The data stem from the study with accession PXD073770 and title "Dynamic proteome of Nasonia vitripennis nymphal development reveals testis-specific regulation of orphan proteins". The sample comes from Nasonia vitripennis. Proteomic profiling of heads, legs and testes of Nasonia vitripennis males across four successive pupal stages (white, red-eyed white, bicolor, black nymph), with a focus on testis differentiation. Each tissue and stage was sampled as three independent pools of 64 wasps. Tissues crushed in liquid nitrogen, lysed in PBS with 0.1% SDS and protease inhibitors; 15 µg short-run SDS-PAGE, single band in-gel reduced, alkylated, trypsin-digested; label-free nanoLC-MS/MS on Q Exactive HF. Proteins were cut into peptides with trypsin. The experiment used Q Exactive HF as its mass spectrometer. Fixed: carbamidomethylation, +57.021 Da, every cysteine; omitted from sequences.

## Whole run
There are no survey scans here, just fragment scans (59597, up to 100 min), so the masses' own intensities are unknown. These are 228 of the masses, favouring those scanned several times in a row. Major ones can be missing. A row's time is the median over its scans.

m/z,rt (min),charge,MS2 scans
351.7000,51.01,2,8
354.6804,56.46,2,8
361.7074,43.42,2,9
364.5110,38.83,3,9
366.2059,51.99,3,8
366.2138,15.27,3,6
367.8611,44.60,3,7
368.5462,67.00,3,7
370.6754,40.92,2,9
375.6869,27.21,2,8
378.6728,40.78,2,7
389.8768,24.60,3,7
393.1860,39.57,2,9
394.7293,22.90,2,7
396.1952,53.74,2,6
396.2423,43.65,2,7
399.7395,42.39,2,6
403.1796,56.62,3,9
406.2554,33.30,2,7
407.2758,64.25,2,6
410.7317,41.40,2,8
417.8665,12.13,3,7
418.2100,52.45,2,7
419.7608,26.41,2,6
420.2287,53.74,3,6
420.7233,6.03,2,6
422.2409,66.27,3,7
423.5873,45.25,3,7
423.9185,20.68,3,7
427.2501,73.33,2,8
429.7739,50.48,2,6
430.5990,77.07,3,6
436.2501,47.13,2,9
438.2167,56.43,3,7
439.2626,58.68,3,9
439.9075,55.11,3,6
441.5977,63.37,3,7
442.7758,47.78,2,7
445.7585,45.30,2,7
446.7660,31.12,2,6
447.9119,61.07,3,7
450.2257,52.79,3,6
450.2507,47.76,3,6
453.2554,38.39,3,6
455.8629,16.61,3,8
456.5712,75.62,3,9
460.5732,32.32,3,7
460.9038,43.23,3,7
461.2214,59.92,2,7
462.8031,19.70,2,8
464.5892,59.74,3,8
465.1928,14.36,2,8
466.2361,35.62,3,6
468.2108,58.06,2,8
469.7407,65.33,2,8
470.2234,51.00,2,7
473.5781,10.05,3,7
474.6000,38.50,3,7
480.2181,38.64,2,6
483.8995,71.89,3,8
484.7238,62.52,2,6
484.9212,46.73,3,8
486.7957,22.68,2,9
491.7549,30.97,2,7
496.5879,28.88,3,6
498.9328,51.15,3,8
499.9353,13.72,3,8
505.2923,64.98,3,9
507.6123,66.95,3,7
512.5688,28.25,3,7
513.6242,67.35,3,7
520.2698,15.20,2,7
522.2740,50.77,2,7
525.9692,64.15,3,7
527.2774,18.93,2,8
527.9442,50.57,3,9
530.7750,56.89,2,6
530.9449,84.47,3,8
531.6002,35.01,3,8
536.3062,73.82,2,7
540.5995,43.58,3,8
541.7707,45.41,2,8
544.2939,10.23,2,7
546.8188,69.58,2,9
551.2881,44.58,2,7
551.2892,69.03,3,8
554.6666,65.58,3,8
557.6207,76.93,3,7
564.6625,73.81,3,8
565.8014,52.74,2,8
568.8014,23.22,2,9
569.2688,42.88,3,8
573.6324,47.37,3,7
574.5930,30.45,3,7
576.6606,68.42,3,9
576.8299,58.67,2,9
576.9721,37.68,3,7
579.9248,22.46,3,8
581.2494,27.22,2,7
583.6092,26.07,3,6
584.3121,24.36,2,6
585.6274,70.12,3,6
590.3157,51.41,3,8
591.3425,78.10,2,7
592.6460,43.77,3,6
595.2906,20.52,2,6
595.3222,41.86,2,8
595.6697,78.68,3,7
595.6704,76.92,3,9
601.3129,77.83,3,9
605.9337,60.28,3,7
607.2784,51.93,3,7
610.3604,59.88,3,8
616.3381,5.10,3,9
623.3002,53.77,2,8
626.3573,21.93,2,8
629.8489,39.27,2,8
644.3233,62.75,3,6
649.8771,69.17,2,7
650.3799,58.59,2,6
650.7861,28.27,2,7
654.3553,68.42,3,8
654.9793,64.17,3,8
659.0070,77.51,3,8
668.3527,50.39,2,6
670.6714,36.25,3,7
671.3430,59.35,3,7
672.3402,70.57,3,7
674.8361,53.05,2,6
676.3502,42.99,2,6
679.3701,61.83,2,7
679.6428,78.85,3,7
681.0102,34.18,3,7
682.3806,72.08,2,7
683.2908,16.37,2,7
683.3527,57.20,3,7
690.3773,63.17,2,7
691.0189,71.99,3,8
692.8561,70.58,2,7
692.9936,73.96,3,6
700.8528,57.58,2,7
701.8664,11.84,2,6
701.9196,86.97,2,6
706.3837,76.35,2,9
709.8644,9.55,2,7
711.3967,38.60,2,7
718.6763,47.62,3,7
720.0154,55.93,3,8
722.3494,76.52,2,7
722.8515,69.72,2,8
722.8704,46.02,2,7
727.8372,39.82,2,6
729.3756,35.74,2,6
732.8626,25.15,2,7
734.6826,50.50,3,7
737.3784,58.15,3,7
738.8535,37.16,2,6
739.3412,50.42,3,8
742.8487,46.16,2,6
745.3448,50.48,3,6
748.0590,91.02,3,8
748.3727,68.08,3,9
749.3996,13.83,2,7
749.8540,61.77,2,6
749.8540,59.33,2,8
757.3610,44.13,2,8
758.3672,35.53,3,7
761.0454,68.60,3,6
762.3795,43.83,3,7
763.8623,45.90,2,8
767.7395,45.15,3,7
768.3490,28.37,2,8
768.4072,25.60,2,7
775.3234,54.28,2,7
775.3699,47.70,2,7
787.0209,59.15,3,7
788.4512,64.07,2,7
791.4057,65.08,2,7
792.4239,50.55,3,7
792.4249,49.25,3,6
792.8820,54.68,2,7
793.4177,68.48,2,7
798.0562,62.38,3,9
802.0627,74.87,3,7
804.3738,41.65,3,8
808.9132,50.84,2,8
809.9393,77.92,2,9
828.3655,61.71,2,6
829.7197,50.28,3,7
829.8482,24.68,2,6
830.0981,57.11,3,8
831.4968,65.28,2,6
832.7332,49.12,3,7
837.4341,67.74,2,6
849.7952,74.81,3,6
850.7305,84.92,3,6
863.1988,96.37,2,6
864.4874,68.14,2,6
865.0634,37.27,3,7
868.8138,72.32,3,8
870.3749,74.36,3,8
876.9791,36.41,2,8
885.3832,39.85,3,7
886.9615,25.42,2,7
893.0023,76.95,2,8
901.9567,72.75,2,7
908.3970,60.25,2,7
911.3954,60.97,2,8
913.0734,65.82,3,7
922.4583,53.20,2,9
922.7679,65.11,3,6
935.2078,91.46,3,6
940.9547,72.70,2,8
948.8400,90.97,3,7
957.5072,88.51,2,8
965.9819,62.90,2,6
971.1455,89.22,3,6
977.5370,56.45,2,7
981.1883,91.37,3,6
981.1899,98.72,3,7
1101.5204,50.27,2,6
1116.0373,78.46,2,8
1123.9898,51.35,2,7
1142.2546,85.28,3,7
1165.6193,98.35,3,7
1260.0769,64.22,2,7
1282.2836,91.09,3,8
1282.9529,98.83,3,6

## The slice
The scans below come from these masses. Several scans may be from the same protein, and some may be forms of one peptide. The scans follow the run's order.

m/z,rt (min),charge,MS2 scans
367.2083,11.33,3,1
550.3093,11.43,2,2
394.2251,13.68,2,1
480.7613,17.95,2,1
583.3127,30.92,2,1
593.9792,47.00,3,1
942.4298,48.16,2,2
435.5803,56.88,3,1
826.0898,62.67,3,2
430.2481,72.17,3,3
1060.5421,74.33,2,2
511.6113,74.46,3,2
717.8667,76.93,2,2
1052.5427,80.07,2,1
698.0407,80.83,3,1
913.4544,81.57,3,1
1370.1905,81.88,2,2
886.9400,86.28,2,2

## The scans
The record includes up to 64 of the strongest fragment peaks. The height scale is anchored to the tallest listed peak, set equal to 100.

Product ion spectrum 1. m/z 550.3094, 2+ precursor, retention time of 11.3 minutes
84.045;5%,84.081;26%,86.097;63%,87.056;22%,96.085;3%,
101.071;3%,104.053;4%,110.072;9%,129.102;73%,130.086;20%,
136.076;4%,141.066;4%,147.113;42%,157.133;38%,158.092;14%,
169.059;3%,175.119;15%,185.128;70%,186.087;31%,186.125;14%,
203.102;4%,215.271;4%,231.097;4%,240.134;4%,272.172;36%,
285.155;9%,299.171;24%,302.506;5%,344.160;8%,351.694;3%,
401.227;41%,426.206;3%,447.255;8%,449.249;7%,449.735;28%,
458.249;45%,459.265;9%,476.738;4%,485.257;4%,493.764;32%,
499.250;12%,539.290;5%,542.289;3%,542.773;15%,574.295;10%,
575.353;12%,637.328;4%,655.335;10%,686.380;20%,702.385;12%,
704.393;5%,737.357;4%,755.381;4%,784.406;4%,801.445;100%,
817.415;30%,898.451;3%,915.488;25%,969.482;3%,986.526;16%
Best match: IANPEKNSVK 0.99
Protein: threonine--tRNA ligase (A0A7M7HFP2)
Assignments: y7 801.45, y1-H2O 129.10, b2 185.13, imm. L/I 86.10, y8^2 458.25, y1 147.11, y7^2 401.23, a2 157.13, y9^2 493.76, y8-NH3^2 449.74, imm. K-NH3 84.08, y8 915.49, b3 299.17, imm. N 87.06, y1-NH3 130.09, y6-H2O 686.38, y9 986.53, y5 575.35, y4 447.26, imm. E-H2O 84.05, y6 704.39, y9-NH3^2 485.26
Further peaks fit a co-eluting peptide: NAVDKDNGIR/2 at m/z 551.29, with y1 175.12, b2 186.09, b3 285.16, y4 459.27, y5 574.30, y6 702.39, y7 817.42

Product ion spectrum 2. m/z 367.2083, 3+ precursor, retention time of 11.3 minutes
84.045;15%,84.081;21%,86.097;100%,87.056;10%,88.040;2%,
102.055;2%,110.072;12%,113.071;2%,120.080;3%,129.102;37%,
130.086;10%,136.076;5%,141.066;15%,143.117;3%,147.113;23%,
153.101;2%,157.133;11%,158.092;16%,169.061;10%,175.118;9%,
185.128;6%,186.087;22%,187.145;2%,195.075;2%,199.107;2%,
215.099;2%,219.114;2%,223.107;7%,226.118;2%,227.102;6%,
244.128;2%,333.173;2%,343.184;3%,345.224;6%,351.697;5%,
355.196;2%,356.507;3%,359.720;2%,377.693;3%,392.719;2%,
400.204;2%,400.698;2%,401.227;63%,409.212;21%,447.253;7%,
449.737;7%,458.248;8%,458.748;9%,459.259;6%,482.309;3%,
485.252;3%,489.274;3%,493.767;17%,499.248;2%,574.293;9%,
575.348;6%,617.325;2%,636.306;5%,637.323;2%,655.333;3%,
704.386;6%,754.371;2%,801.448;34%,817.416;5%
Same neutral mass as scan 1, in a different charge state and at about the same time. Shared peaks include that scan's y1, y4, y5, y6, y7, y7^2, y8^2 and y9^2.
Best match: IANPEKNSVK 0.99
Protein: threonine--tRNA ligase (A0A7M7HFP2)
Assignments: imm. L/I 86.10, y7^2 401.23, y1-H2O 129.10, y7 801.45, y1 147.11, int(AN) 186.09, imm. K-NH3 84.08, y9^2 493.77, int(AN-CO) 158.09, imm. E-H2O 84.05, a2 157.13, y1-NH3 130.09, imm. N 87.06, y8^2 458.25, y8-NH3^2 449.74, y4 447.25, b2 185.13, y5 575.35, int(PE) 227.10, y6 704.39, y9-NH3^2 485.25, imm. E 102.06, y7-NH3^2 392.72, int(PE-CO) 199.11, int(PEK) 355.20

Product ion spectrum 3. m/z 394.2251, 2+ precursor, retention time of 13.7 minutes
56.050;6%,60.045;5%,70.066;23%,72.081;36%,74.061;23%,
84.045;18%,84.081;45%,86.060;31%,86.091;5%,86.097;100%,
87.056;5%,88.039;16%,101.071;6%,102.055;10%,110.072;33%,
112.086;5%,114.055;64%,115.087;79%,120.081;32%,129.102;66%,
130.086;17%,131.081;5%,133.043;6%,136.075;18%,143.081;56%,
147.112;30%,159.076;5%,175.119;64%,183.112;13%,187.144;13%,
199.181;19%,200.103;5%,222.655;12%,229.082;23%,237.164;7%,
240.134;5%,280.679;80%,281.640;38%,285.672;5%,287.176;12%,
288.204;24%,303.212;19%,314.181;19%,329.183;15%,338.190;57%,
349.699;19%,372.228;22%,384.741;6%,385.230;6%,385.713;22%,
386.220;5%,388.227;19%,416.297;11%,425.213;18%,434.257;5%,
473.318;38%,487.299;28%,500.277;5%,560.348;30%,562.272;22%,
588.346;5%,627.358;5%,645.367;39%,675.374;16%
Best match: AAGTVNVR 0.99
Protein: threonine--tRNA ligase (A0A7M7HFP2)
Assignments: a2 115.09, y1 175.12, b2 143.08, y6 645.37, imm. V 72.08, y4 487.30, imm. T 74.06, prec-NH3^2 385.71, y7-H2O^2 349.70, y3 388.23, y6-H2O^2 314.18, int(AGTV) 329.18, imm. N 87.06, b3 200.10, y5 588.35, y5-H2O^2 285.67, y6-H2O 627.36, imm. R-NH3 112.09

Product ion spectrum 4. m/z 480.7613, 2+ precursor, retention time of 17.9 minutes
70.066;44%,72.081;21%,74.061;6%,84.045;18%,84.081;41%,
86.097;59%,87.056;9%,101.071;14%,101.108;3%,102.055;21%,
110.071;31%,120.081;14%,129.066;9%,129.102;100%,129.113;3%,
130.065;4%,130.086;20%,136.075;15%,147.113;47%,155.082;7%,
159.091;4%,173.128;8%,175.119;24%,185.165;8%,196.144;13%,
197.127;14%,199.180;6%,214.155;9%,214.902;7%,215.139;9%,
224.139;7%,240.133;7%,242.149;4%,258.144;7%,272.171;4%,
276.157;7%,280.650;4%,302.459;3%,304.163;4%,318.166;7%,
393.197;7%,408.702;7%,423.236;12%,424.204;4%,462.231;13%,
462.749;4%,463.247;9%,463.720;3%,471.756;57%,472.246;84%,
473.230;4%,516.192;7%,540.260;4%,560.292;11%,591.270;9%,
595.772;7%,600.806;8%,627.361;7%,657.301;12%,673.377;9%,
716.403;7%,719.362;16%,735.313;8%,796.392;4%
Best match: QLKEWEK 0.99
Protein: threonine--tRNA ligase (A0A7M7HFP2)
Assignments: y1-H2O 129.10, prec-NH3^2 472.25, imm. L/I 86.10, prec-H2O^2 471.76, y1 147.11, imm. K-NH3 84.08, imm. E 102.06, y1-NH3 130.09, imm. E-H2O 84.05, y5 719.36, a1 101.07, y3 462.23, a2 214.16, y4 591.27, y2 276.16, b2-H2O 224.14, y2-H2O 258.14, b6-H2O 796.39, b2 242.15, imm. W 159.09, imm. K 101.11

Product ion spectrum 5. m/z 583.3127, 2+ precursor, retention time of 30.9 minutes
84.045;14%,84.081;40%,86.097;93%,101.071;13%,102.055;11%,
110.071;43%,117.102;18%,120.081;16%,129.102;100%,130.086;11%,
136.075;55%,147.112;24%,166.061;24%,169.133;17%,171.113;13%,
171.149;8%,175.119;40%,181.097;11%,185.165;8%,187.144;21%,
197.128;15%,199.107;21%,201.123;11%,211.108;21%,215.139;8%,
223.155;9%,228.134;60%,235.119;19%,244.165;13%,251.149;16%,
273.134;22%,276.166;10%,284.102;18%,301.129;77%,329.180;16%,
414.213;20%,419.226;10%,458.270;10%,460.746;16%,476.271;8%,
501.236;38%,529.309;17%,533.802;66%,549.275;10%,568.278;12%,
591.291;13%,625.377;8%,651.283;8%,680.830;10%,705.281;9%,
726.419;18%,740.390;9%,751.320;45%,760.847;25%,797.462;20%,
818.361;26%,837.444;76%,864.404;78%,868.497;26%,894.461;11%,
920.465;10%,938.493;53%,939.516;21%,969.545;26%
Best match: VQTPTTTVYR 0.90
Protein: threonine--tRNA ligase (A0A7M7HFP2)
Assignments: y7 837.44, b2 228.13, imm. Y 136.08, y8 938.49, y1 175.12, b2-NH3 211.11, b3 329.18, y8-H2O^2 460.75, imm. Q-NH3 84.05, imm. Q 101.07, y7^2 419.23, y6 740.39
Further peaks fit a co-eluting peptide: YHLCSPMTR/2 at m/z 582.77, with y2 276.17, b2 301.13, b3 414.21, y5 591.29, y6 751.32, y7 864.40

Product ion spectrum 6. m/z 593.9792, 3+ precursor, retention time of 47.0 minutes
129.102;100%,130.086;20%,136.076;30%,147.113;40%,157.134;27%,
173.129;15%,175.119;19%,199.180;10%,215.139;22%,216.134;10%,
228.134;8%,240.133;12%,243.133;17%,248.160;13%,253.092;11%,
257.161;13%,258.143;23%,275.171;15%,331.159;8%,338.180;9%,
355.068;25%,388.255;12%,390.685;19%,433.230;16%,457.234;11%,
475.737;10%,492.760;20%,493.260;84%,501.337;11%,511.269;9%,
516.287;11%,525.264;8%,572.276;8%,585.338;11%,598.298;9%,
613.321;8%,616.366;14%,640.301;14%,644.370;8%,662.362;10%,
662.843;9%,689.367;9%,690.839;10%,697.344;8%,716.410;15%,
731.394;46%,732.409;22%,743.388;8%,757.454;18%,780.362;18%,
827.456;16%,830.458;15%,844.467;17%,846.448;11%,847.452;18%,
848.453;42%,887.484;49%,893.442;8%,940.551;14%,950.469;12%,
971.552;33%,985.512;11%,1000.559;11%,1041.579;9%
Best match: DNKVHGEIGVDDLIQK 0.99
Protein: threonine--tRNA ligase (A0A7M7HFP2)
Assignments: y1-H2O 129.10, y8 887.48, y6 731.39, y1 147.11, y2-NH3 258.14, y1-NH3 130.09, b7^2 390.69, b7 780.36, y2 275.17, y7 830.46, b12^2 640.30, y5 616.37, y2-H2O 257.16, b9 950.47, y3 388.26, b4 457.23, y4 501.34, y9 1000.56, b9^2 475.74, b10^2 525.26, b8 893.44

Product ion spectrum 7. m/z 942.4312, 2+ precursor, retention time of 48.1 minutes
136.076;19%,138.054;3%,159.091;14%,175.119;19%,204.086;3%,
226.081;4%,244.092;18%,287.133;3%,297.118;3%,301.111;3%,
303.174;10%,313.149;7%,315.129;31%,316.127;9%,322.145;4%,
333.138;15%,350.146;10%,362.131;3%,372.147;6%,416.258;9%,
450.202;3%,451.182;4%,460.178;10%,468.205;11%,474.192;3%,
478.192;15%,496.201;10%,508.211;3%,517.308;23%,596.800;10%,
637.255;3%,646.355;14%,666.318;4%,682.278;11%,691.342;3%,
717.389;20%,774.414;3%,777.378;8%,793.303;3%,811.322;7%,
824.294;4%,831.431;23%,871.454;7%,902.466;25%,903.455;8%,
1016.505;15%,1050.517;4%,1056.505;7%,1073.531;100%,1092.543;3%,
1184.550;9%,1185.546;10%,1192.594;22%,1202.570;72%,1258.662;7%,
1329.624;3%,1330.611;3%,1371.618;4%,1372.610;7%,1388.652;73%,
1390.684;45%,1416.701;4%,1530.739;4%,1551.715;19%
Best match: SSSAYWEGNANAETLQR 0.99
Protein: threonine--tRNA ligase (A0A7M7HFP2)
Assignments: y10 1073.53, y12 1388.65, y11 1202.57, b4-H2O 315.13, y8 902.47, y4 517.31, y7 831.43, y6 717.39, imm. Y 136.08, y1 175.12, y13 1551.72, b3-H2O 244.09, y9 1016.51, b4 333.14, b5-H2O 478.19, imm. W 159.09, y5 646.36, b6 682.28, a5 468.21, b5 496.20, y11-NH3 1185.55, y2 303.17, int(YW) 350.15, int(WE) 316.13, y11-H2O 1184.55, y3 416.26, y10-NH3 1056.51, b7 811.32, int(EGNA) 372.15, y12-NH3 1371.62, int(EGN) 301.11, b7-H2O 793.30

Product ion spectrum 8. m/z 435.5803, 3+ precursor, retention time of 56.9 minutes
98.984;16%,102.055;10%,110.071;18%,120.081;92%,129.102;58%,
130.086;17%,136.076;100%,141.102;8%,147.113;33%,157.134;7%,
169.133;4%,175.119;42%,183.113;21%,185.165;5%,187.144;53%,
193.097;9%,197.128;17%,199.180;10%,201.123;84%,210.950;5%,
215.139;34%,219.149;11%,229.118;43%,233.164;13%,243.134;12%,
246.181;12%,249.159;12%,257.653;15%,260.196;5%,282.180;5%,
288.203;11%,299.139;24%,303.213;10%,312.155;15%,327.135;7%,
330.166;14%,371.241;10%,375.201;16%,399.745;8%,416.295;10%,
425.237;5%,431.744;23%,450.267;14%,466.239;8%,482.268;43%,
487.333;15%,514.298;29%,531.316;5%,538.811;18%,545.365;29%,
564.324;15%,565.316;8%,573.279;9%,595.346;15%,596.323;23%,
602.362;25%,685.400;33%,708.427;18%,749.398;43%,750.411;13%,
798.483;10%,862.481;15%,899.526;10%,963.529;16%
Best match: IDITIM[Oxidation]DALKR 0.99
Protein: threonine--tRNA ligase (A0A7M7HFP2)
Assignments: a2 201.12, b2 229.12, y8^2 482.27, y6 749.40, y1 175.12, y6-CH4SO 685.40, y5 602.36, y7^2 431.74, y10^2 596.32, y9^2 538.81, y8 963.53, y6^2 375.20, y10-CH4SO^2 564.32, int(DIT-H2O) 312.16, y7 862.48, y4 487.33, y8-CH4SO^2 450.27, int(DIT) 330.17, y3 416.30, y2 303.21, y7-CH4SO 798.48, y8-CH4SO 899.53, y7-CH4SO^2 399.75, b4-H2O 425.24

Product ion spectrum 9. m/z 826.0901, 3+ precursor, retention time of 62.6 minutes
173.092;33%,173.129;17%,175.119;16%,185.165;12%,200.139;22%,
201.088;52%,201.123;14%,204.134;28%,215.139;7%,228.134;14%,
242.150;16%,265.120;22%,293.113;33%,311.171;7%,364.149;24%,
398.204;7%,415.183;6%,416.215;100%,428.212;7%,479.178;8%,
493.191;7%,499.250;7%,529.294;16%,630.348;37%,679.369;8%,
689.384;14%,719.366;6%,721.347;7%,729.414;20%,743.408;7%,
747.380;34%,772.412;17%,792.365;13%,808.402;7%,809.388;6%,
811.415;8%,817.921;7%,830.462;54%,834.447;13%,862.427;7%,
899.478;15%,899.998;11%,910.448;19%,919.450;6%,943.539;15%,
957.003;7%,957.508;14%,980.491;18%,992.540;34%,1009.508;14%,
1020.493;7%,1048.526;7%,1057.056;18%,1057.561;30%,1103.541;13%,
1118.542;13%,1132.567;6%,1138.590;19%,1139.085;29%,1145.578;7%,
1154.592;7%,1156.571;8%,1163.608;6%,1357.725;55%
Best match: AEYEADLQAKPSTEITVTLPDGK 0.99
Protein: threonine--tRNA ligase (A0A7M7HFP2)
Assignments: y4 416.22, y13 1357.73, y8 830.46, b2 201.09, y6 630.35, y19^2 992.54, a2 173.09, int(EY) 293.11, y20^2+i 1057.56, y21^2+i 1139.09, y2 204.13, b3 364.15, int(EY-CO) 265.12, int(AK) 200.14, y7 729.41, y21^2 1138.59, y20^2 1057.06, int(TV-CO) 173.13, int(LQ) 242.15, y5 529.29, y9 943.54, y18^2+i 957.51, int(TV) 201.12, y16-NH3^2 834.45, y13^2 679.37, b22-H2O^2 1156.57, int(YEAD) 479.18, y20-NH3^2 1048.53, y18^2 957.00, y14^2 743.41, y4-H2O 398.20, int(IT) 215.14, int(ADLQ) 428.21, b4 493.19, int(PSTE) 415.18

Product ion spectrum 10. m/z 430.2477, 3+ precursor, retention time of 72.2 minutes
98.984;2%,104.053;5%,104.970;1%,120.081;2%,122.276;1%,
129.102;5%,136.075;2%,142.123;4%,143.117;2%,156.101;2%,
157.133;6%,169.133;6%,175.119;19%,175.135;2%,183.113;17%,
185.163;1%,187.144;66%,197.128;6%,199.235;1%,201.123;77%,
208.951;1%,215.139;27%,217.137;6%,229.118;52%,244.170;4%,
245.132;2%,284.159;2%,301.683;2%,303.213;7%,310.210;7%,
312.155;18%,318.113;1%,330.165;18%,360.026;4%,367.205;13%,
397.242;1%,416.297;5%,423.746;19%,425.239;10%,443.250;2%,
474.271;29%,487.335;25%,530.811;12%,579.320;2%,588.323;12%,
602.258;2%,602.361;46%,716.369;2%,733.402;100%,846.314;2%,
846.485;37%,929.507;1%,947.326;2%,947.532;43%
Against scan 8, the neutral mass is about 16.00 Da lighter. The peaks in common include that scan's b2, y1, y2, y3, y4 and y5. Shifted by that mass, divided by the ion's charge: that scan's y6 to 733.40, y6^2 to 367.21, y7 to 846.49, y7^2 to 423.75, y8 to 947.53.
Best match: IDITIMDALKR 0.99
Protein: threonine--tRNA ligase (A0A7M7HFP2)
Assignments: y6 733.40, a2 201.12, int(IT-CO) 187.14, b2 229.12, y5 602.36, y8 947.53, y7 846.49, y8^2 474.27, int(IT) 215.14, y4 487.34, y7^2 423.75, y1 175.12, int(DIT-H2O) 312.16, int(DIT) 330.17, y6^2 367.21, y9^2 530.81, y10^2 588.32, b4-H2O 425.24, y2 303.21, int(IM-CO) 217.14, int(IT-H2O) 197.13, imm. M 104.05, y3 416.30, y4^2 244.17, y10-H2O^2 579.32, y5^2 301.68, b4 443.25, int(IM) 245.13, y6-NH3 716.37, int(MDA) 318.11

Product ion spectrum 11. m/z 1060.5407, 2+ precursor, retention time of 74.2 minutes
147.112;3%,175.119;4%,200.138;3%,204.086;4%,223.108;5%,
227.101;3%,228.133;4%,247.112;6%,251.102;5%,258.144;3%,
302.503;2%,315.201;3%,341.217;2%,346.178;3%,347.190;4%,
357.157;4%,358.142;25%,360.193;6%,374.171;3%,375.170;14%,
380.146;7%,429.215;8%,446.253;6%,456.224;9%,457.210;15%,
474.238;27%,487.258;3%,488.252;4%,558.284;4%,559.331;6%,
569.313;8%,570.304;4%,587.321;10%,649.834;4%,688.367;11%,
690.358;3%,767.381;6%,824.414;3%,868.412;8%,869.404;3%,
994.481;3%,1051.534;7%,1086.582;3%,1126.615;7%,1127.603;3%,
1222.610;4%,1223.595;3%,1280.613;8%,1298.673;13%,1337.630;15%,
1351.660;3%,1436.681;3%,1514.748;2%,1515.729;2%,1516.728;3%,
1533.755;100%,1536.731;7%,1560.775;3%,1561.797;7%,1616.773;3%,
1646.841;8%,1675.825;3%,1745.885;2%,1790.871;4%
Best match: QVM[Oxidation]VIPVGPSLDEYATQTR 0.98
Protein: threonine--tRNA ligase (A0A7M7HFP2)
Assignments: y14 1533.76, b4 474.24, b3-NH3 358.14, y12 1337.63, b4-NH3 457.21, b3 375.17, b5 587.32, b4-H2O 456.22, y15 1646.84, b5-H2O 569.31, y7 868.41, y11 1280.61, prec-H2O^2 1051.53, y14^2 767.38, int(VM[Oxidation]) 247.11, int(M[Oxidation]VI) 360.19, y4-NH3 488.25, b2 228.13, b3-H2O 357.16, y1 175.12, y14-NH3 1516.73, y4-H2O 487.26, a2 200.14, int(VM[Oxidation]V) 346.18, y13 1436.68, y14-H2O 1515.73, y16 1745.89

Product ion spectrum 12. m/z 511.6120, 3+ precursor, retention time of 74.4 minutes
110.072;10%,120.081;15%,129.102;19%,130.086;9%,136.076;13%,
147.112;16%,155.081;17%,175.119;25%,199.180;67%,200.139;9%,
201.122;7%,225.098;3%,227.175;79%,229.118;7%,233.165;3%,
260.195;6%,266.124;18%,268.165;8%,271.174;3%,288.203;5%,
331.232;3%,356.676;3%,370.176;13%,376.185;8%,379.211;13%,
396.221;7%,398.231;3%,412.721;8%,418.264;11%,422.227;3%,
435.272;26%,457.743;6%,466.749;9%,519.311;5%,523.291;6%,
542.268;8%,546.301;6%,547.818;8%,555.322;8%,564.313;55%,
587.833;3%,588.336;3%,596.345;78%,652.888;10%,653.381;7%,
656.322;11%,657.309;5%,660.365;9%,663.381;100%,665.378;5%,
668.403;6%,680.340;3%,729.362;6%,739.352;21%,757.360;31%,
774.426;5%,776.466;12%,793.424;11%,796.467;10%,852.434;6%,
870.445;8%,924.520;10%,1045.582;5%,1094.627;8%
Best match: GAHIYNTLVEFIR 0.99
Protein: threonine--tRNA ligase (A0A7M7HFP2)
Assignments: y5 663.38, y4 564.31, b7 757.36, y3 435.27, y1 175.12, b7-H2O 739.35, b3 266.12, imm. F 120.08, imm. Y 136.08, b4 379.21, b7-H2O^2 370.18, y6 776.47, b6 656.32, imm. H 110.07, int(VEF) 376.19, b5 542.27, b8 870.45, int(VE-CO) 201.12, int(VE) 229.12, a7 729.36, b8-H2O 852.43, y4-H2O 546.30, y2 288.20, y2-NH3 271.17
Further peaks fit a co-eluting peptide: ILIPGLQQLHSALK/3 at m/z 510.98, with y1 147.11, b2 227.18, y2 260.20, y3 331.23, y4 418.26, y5 555.32, y6 668.40, y7 796.47, y8 924.52, y10 1094.63

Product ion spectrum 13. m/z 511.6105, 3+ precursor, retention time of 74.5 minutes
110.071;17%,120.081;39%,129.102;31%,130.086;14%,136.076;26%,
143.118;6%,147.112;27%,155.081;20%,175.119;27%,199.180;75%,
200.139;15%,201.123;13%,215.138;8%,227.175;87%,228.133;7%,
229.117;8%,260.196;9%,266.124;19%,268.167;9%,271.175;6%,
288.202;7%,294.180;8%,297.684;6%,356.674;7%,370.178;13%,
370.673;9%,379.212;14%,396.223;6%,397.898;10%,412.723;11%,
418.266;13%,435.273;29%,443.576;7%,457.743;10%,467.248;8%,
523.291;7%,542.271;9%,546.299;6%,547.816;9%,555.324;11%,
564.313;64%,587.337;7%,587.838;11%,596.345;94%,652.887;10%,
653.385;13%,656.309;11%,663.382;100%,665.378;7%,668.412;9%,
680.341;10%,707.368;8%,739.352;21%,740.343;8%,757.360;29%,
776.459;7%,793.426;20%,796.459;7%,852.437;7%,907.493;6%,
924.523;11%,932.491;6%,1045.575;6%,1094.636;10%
The same precursor as scan 12 and at about the same time. Shared peaks include that scan's b6, b7, y1, y2, y3, y4, y5 and y6.
Best match: GAHIYNTLVEFIR 0.99
Protein: threonine--tRNA ligase (A0A7M7HFP2)
Assignments: y5 663.38, y4 564.31, imm. F 120.08, y3 435.27, b7 757.36, y1 175.12, imm. Y 136.08, b7-H2O 739.35, b3 266.12, imm. H 110.07, b4 379.21, b7-H2O^2 370.18, int(VE-CO) 201.12, b6 656.31, b7-NH3^2 370.67, b5 542.27, int(VE) 229.12, int(TL) 215.14, b7-NH3 740.34, y2 288.20, y6 776.46, b8-H2O 852.44, y4-H2O 546.30, y2-NH3 271.18
Further peaks fit a co-eluting peptide: ILIPGLQQLHSALK/3 at m/z 510.98, with y1 147.11, b2 227.18, y2 260.20, y4 418.27, y5 555.32, y8 924.52, y10 1094.64

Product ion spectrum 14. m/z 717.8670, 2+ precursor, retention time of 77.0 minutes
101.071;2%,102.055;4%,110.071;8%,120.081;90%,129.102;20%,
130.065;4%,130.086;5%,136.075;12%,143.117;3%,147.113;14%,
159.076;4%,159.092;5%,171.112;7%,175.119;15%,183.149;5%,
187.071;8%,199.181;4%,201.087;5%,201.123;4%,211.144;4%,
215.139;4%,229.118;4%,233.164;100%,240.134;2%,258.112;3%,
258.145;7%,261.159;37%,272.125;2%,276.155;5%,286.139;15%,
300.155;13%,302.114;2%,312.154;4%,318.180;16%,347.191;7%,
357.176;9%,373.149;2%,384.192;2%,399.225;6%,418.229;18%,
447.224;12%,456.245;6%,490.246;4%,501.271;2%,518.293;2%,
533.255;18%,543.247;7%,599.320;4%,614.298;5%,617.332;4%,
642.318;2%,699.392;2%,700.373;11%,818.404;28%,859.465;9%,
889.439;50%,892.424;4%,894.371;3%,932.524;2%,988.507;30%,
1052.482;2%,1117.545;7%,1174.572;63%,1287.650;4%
Best match: FLGEVAVWDAAEK 0.99
Protein: threonine--tRNA ligase (A0A7M7HFP2)
Assignments: a2 233.16, imm. F 120.08, y11 1174.57, y8 889.44, b2 261.16, y9 988.51, y7 818.40, y1-H2O 129.10, y4 418.23, y5 533.26, b3 318.18, int(GEV) 286.14, y1 147.11, int(LGE) 300.16, b4 447.22, int(GEVA) 357.18, int(GE) 187.07, int(LG) 171.11, y10 1117.55, y3 347.19, y2-H2O 258.15, int(LGEV) 399.23, y1-NH3 130.09, imm. W 159.09, int(AE) 201.09, y2 276.16, b6 617.33, imm. E 102.06, int(EV-CO) 201.12, b6-H2O 599.32, y12 1287.65, int(GE-CO) 159.08, int(EV) 229.12, int(LG-CO) 143.12, int(WD) 302.11, int(AAE) 272.13, int(WDA) 373.15

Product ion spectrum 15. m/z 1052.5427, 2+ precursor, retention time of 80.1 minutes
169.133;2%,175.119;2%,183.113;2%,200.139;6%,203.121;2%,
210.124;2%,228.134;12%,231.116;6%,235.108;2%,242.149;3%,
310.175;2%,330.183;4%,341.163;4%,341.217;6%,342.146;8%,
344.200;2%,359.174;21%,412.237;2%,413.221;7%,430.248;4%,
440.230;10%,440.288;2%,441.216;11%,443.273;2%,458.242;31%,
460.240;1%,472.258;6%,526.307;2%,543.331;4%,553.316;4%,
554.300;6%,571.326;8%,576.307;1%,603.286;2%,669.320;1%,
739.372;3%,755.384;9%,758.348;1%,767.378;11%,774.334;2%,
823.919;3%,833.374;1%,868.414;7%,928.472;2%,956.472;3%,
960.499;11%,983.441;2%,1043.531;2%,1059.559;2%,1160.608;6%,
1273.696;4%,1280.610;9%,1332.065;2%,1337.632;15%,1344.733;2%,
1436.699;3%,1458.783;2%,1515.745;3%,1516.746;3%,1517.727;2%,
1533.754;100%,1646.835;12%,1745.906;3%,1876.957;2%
Compared with scan 11, this peptide measures about 16.00 Da lighter. Recurring here: scan 11's y7, y11, y12, y13, y14, y14^2, y15 and y16. Moved by the same mass: that scan's b3 to 359.17, b4 to 458.24, b5 to 571.33.
Best match: QVMVIPVGPSLDEYATQTR 0.99
Protein: threonine--tRNA ligase (A0A7M7HFP2)
Assignments: y14 1533.75, b4 458.24, b3 359.17, y12 1337.63, b2 228.13, y15 1646.84, y14^2 767.38, b4-NH3 441.22, b4-H2O 440.23, y11 1280.61, b3-NH3 342.15, b5 571.33, y7 868.41, int(VM) 231.12, a2 200.14, b5-NH3 554.30, b3-H2O 341.16, b5-H2O 553.32, a4 430.25, int(VMV) 330.18, a5 543.33, y15^2 823.92, y13 1436.70, y16 1745.91, y6 739.37, y14-H2O+i 1516.75, y14-H2O 1515.75, int(VM-CO) 203.12, y8 983.44, y17 1876.96, y1 175.12, b2-H2O 210.12, prec-H2O^2 1043.53, int(MVI) 344.20, int(YA) 235.11, y12^2 669.32, y5 576.31

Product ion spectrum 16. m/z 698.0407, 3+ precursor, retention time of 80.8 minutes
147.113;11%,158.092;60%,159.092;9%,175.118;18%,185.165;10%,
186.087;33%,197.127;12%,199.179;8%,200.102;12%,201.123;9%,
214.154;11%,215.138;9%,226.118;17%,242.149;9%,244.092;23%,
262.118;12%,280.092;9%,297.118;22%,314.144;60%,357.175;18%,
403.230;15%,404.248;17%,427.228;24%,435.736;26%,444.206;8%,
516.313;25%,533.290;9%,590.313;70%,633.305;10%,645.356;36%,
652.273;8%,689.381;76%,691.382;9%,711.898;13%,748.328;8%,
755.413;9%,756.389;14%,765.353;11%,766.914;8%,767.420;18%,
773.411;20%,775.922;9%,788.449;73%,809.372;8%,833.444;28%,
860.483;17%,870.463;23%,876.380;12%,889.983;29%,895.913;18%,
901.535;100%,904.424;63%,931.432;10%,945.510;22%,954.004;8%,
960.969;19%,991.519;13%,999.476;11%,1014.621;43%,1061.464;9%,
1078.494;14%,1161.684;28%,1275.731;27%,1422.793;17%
Best match: NAQLDQFNFILVVGEKEK 0.99
Protein: threonine--tRNA ligase (A0A7M7HFP2)
Assignments: y8 901.54, y6 689.38, y7 788.45, y5 590.31, a2 158.09, b3 314.14, y9 1014.62, b2 186.09, y15^2 889.98, y10 1161.68, y14^2 833.44, y11 1275.73, b4 427.23, int(DQ) 244.09, b3-NH3 297.12, y16-NH3^2 945.51, y13-NH3^2 767.42, int(QLD) 357.18, y12 1422.79, y3 404.25, b9 1078.49, y12^2 711.90, int(FN) 262.12, int(AQ) 200.10, y1 147.11, int(QL-CO) 214.15, b8 931.43, b9-NH3 1061.46, y4 533.29, y13^2 775.92, int(QL) 242.15, int(GEKE) 444.21, y16^2 954.00

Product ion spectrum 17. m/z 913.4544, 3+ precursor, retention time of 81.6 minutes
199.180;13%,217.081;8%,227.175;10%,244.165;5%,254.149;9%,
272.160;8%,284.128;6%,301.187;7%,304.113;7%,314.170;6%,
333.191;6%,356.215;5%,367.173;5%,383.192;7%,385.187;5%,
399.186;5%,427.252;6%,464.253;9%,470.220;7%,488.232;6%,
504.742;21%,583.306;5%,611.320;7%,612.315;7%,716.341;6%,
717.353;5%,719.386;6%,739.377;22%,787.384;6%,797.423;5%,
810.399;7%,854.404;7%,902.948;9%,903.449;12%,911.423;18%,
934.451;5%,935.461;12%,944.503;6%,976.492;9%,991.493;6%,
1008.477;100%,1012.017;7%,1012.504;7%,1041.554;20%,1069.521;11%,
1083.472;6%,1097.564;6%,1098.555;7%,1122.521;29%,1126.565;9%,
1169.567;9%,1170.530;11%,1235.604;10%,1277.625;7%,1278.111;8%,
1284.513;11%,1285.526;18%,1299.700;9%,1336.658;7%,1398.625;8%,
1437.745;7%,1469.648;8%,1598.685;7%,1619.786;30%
Best match: ALSESLDAFGKPWTLNPGDGAFYGPK 0.99
Protein: threonine--tRNA ligase (A0A7M7HFP2)
Assignments: y10 1008.48, y15 1619.79, y11 1122.52, y7 739.38, y10^2 504.74, y9 911.42, y17^2+i 903.45, y20^2 1069.52, y12 1235.60, y22^2 1169.57, y17^2 902.95, y4 464.25, b3-H2O 254.15, y18^2 976.49, b3 272.16, int(SE) 217.08, y8 854.40, y13 1336.66, y3 301.19, y15^2 810.40, y5 611.32, y24^2 1277.63, int(SES) 304.11, int(PWTLN) 612.32, b4-H2O 383.19, b5-H2O 470.22, y19^2 1012.02, b7 716.34, int(FGK) 333.19, b10 991.49, b8 787.38, b5 488.23, b9 934.45, int(PWT) 385.19, b6-H2O 583.31, y2 244.17

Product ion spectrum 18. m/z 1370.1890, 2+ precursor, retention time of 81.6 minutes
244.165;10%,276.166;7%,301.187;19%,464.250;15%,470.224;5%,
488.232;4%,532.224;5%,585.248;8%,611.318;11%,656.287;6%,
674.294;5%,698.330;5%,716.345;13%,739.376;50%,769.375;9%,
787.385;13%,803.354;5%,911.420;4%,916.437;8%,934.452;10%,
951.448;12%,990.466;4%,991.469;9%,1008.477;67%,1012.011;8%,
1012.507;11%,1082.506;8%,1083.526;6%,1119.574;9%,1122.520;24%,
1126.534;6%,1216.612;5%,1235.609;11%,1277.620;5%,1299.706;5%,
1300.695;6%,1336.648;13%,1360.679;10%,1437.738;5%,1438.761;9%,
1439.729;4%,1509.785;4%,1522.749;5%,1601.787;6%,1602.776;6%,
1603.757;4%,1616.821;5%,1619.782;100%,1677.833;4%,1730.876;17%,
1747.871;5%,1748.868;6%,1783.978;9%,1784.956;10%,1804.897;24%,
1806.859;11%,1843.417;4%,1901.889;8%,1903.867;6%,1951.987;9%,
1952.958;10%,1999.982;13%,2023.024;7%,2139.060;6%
Best match: ALSESLDAFGKPWTLNPGDGAFYGPK picked at isotope +1 0.99
Protein: threonine--tRNA ligase (A0A7M7HFP2)
Assignments: y15 1619.78, y10 1008.48, y7 739.38, y11 1122.52, y17 1804.90, y3 301.19, b16 1730.88, y4 464.25, b7 716.35, b19 1999.98, b8 787.39, y13 1336.65, y19^2+i 1012.51, y12 1235.61, y5 611.32, prec-H2O^2 1360.68, y2 244.17, b9 934.45, b11 1119.57, y18 1951.99, b8-H2O 769.38, b10 991.47, b9-H2O 916.44, y19^2 1012.01, y19 2023.02, y15-NH3 1602.78, y16+i 1748.87, y15-H2O 1601.79, b7-H2O 698.33, b15 1616.82, y24^2 1277.62, y14 1522.75, y16 1747.87, b5-H2O 470.22, b12 1216.61, y10-H2O 990.47, y9 911.42, b5 488.23

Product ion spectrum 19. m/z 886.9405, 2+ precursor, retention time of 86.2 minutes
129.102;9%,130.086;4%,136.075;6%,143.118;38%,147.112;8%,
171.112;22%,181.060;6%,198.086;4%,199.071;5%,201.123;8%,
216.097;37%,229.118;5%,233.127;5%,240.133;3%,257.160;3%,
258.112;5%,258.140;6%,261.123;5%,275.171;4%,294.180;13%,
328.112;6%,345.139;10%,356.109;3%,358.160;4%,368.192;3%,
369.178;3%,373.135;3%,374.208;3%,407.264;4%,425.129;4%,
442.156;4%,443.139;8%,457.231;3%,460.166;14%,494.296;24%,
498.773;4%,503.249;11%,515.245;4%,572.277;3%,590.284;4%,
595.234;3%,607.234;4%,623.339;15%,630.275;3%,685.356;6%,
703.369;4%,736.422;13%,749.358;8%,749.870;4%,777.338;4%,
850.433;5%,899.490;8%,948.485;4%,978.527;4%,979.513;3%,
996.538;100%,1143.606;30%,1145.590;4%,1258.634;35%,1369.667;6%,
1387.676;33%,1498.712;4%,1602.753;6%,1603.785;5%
Best match: GISQEDFPYLESLFK 0.99
Protein: threonine--tRNA ligase (A0A7M7HFP2)
Assignments: y8 996.54, a2 143.12, int(SQ) 216.10, y10 1258.63, y11 1387.68, y9 1143.61, y4 494.30, b2 171.11, y5 623.34, int(SQED) 460.17, y6 736.42, y2 294.18, int(PYLE) 503.25, int(SQE) 345.14, y1-H2O 129.10, y7 899.49, y1 147.11, int(IS) 201.12, y12-H2O^2 749.36, y13 1602.75, y11-H2O 1369.67, imm. Y 136.08, int(PY-CO) 233.13, int(PY) 261.12, y1-NH3 130.09, y8-H2O 978.53, int(SQ-H2O) 198.09, int(PYLESL) 703.37, int(PYLES) 590.28, y8^2 498.77, b7 777.34, y12-NH3 1498.71, b5 515.25, y3 407.26, int(PYL) 374.21, b3-H2O 240.13, int(QED) 373.14, y8-NH3 979.51, b6 630.28, b4-H2O 368.19, b4-NH3 369.18

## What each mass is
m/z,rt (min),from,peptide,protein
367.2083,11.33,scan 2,IANPEKNSVK,threonine--tRNA ligase (A0A7M7HFP2)
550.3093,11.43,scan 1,IANPEKNSVK,threonine--tRNA ligase (A0A7M7HFP2)
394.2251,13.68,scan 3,AAGTVNVR,threonine--tRNA ligase (A0A7M7HFP2)
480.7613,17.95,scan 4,QLKEWEK,threonine--tRNA ligase (A0A7M7HFP2)
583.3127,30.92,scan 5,VQTPTTTVYR,threonine--tRNA ligase (A0A7M7HFP2)
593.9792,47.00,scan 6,DNKVHGEIGVDDLIQK,threonine--tRNA ligase (A0A7M7HFP2)
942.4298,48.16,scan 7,SSSAYWEGNANAETLQR,threonine--tRNA ligase (A0A7M7HFP2)
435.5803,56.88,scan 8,IDITIM[Oxidation]DALKR,threonine--tRNA ligase (A0A7M7HFP2)
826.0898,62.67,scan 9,AEYEADLQAKPSTEITVTLPDGK,threonine--tRNA ligase (A0A7M7HFP2)
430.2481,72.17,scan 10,IDITIMDALKR,threonine--tRNA ligase (A0A7M7HFP2)
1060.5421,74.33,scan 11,QVM[Oxidation]VIPVGPSLDEYATQTR,threonine--tRNA ligase (A0A7M7HFP2)
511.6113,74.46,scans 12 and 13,GAHIYNTLVEFIR,threonine--tRNA ligase (A0A7M7HFP2)
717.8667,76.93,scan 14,FLGEVAVWDAAEK,threonine--tRNA ligase (A0A7M7HFP2)
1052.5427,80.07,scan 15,QVMVIPVGPSLDEYATQTR,threonine--tRNA ligase (A0A7M7HFP2)
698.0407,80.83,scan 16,NAQLDQFNFILVVGEKEK,threonine--tRNA ligase (A0A7M7HFP2)
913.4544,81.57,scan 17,ALSESLDAFGKPWTLNPGDGAFYGPK,threonine--tRNA ligase (A0A7M7HFP2)
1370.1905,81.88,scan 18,ALSESLDAFGKPWTLNPGDGAFYGPK picked at isotope +1,threonine--tRNA ligase (A0A7M7HFP2)
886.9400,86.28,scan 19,GISQEDFPYLESLFK,threonine--tRNA ligase (A0A7M7HFP2)

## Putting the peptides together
- Scans 1, 2, 3, 4, 5, 6, 7, 8, 9, 10, 11, 12, 13, 14, 15, 16, 17, 18 and 19: 14 peptides of threonine--tRNA ligase (A0A7M7HFP2). These scans cover residues 36-45, 66-88, 191-205, 242-251, 278-294, 305-311, 347-359, 503-552, 617-635, 661-686 and 689-704 of its 720 residues.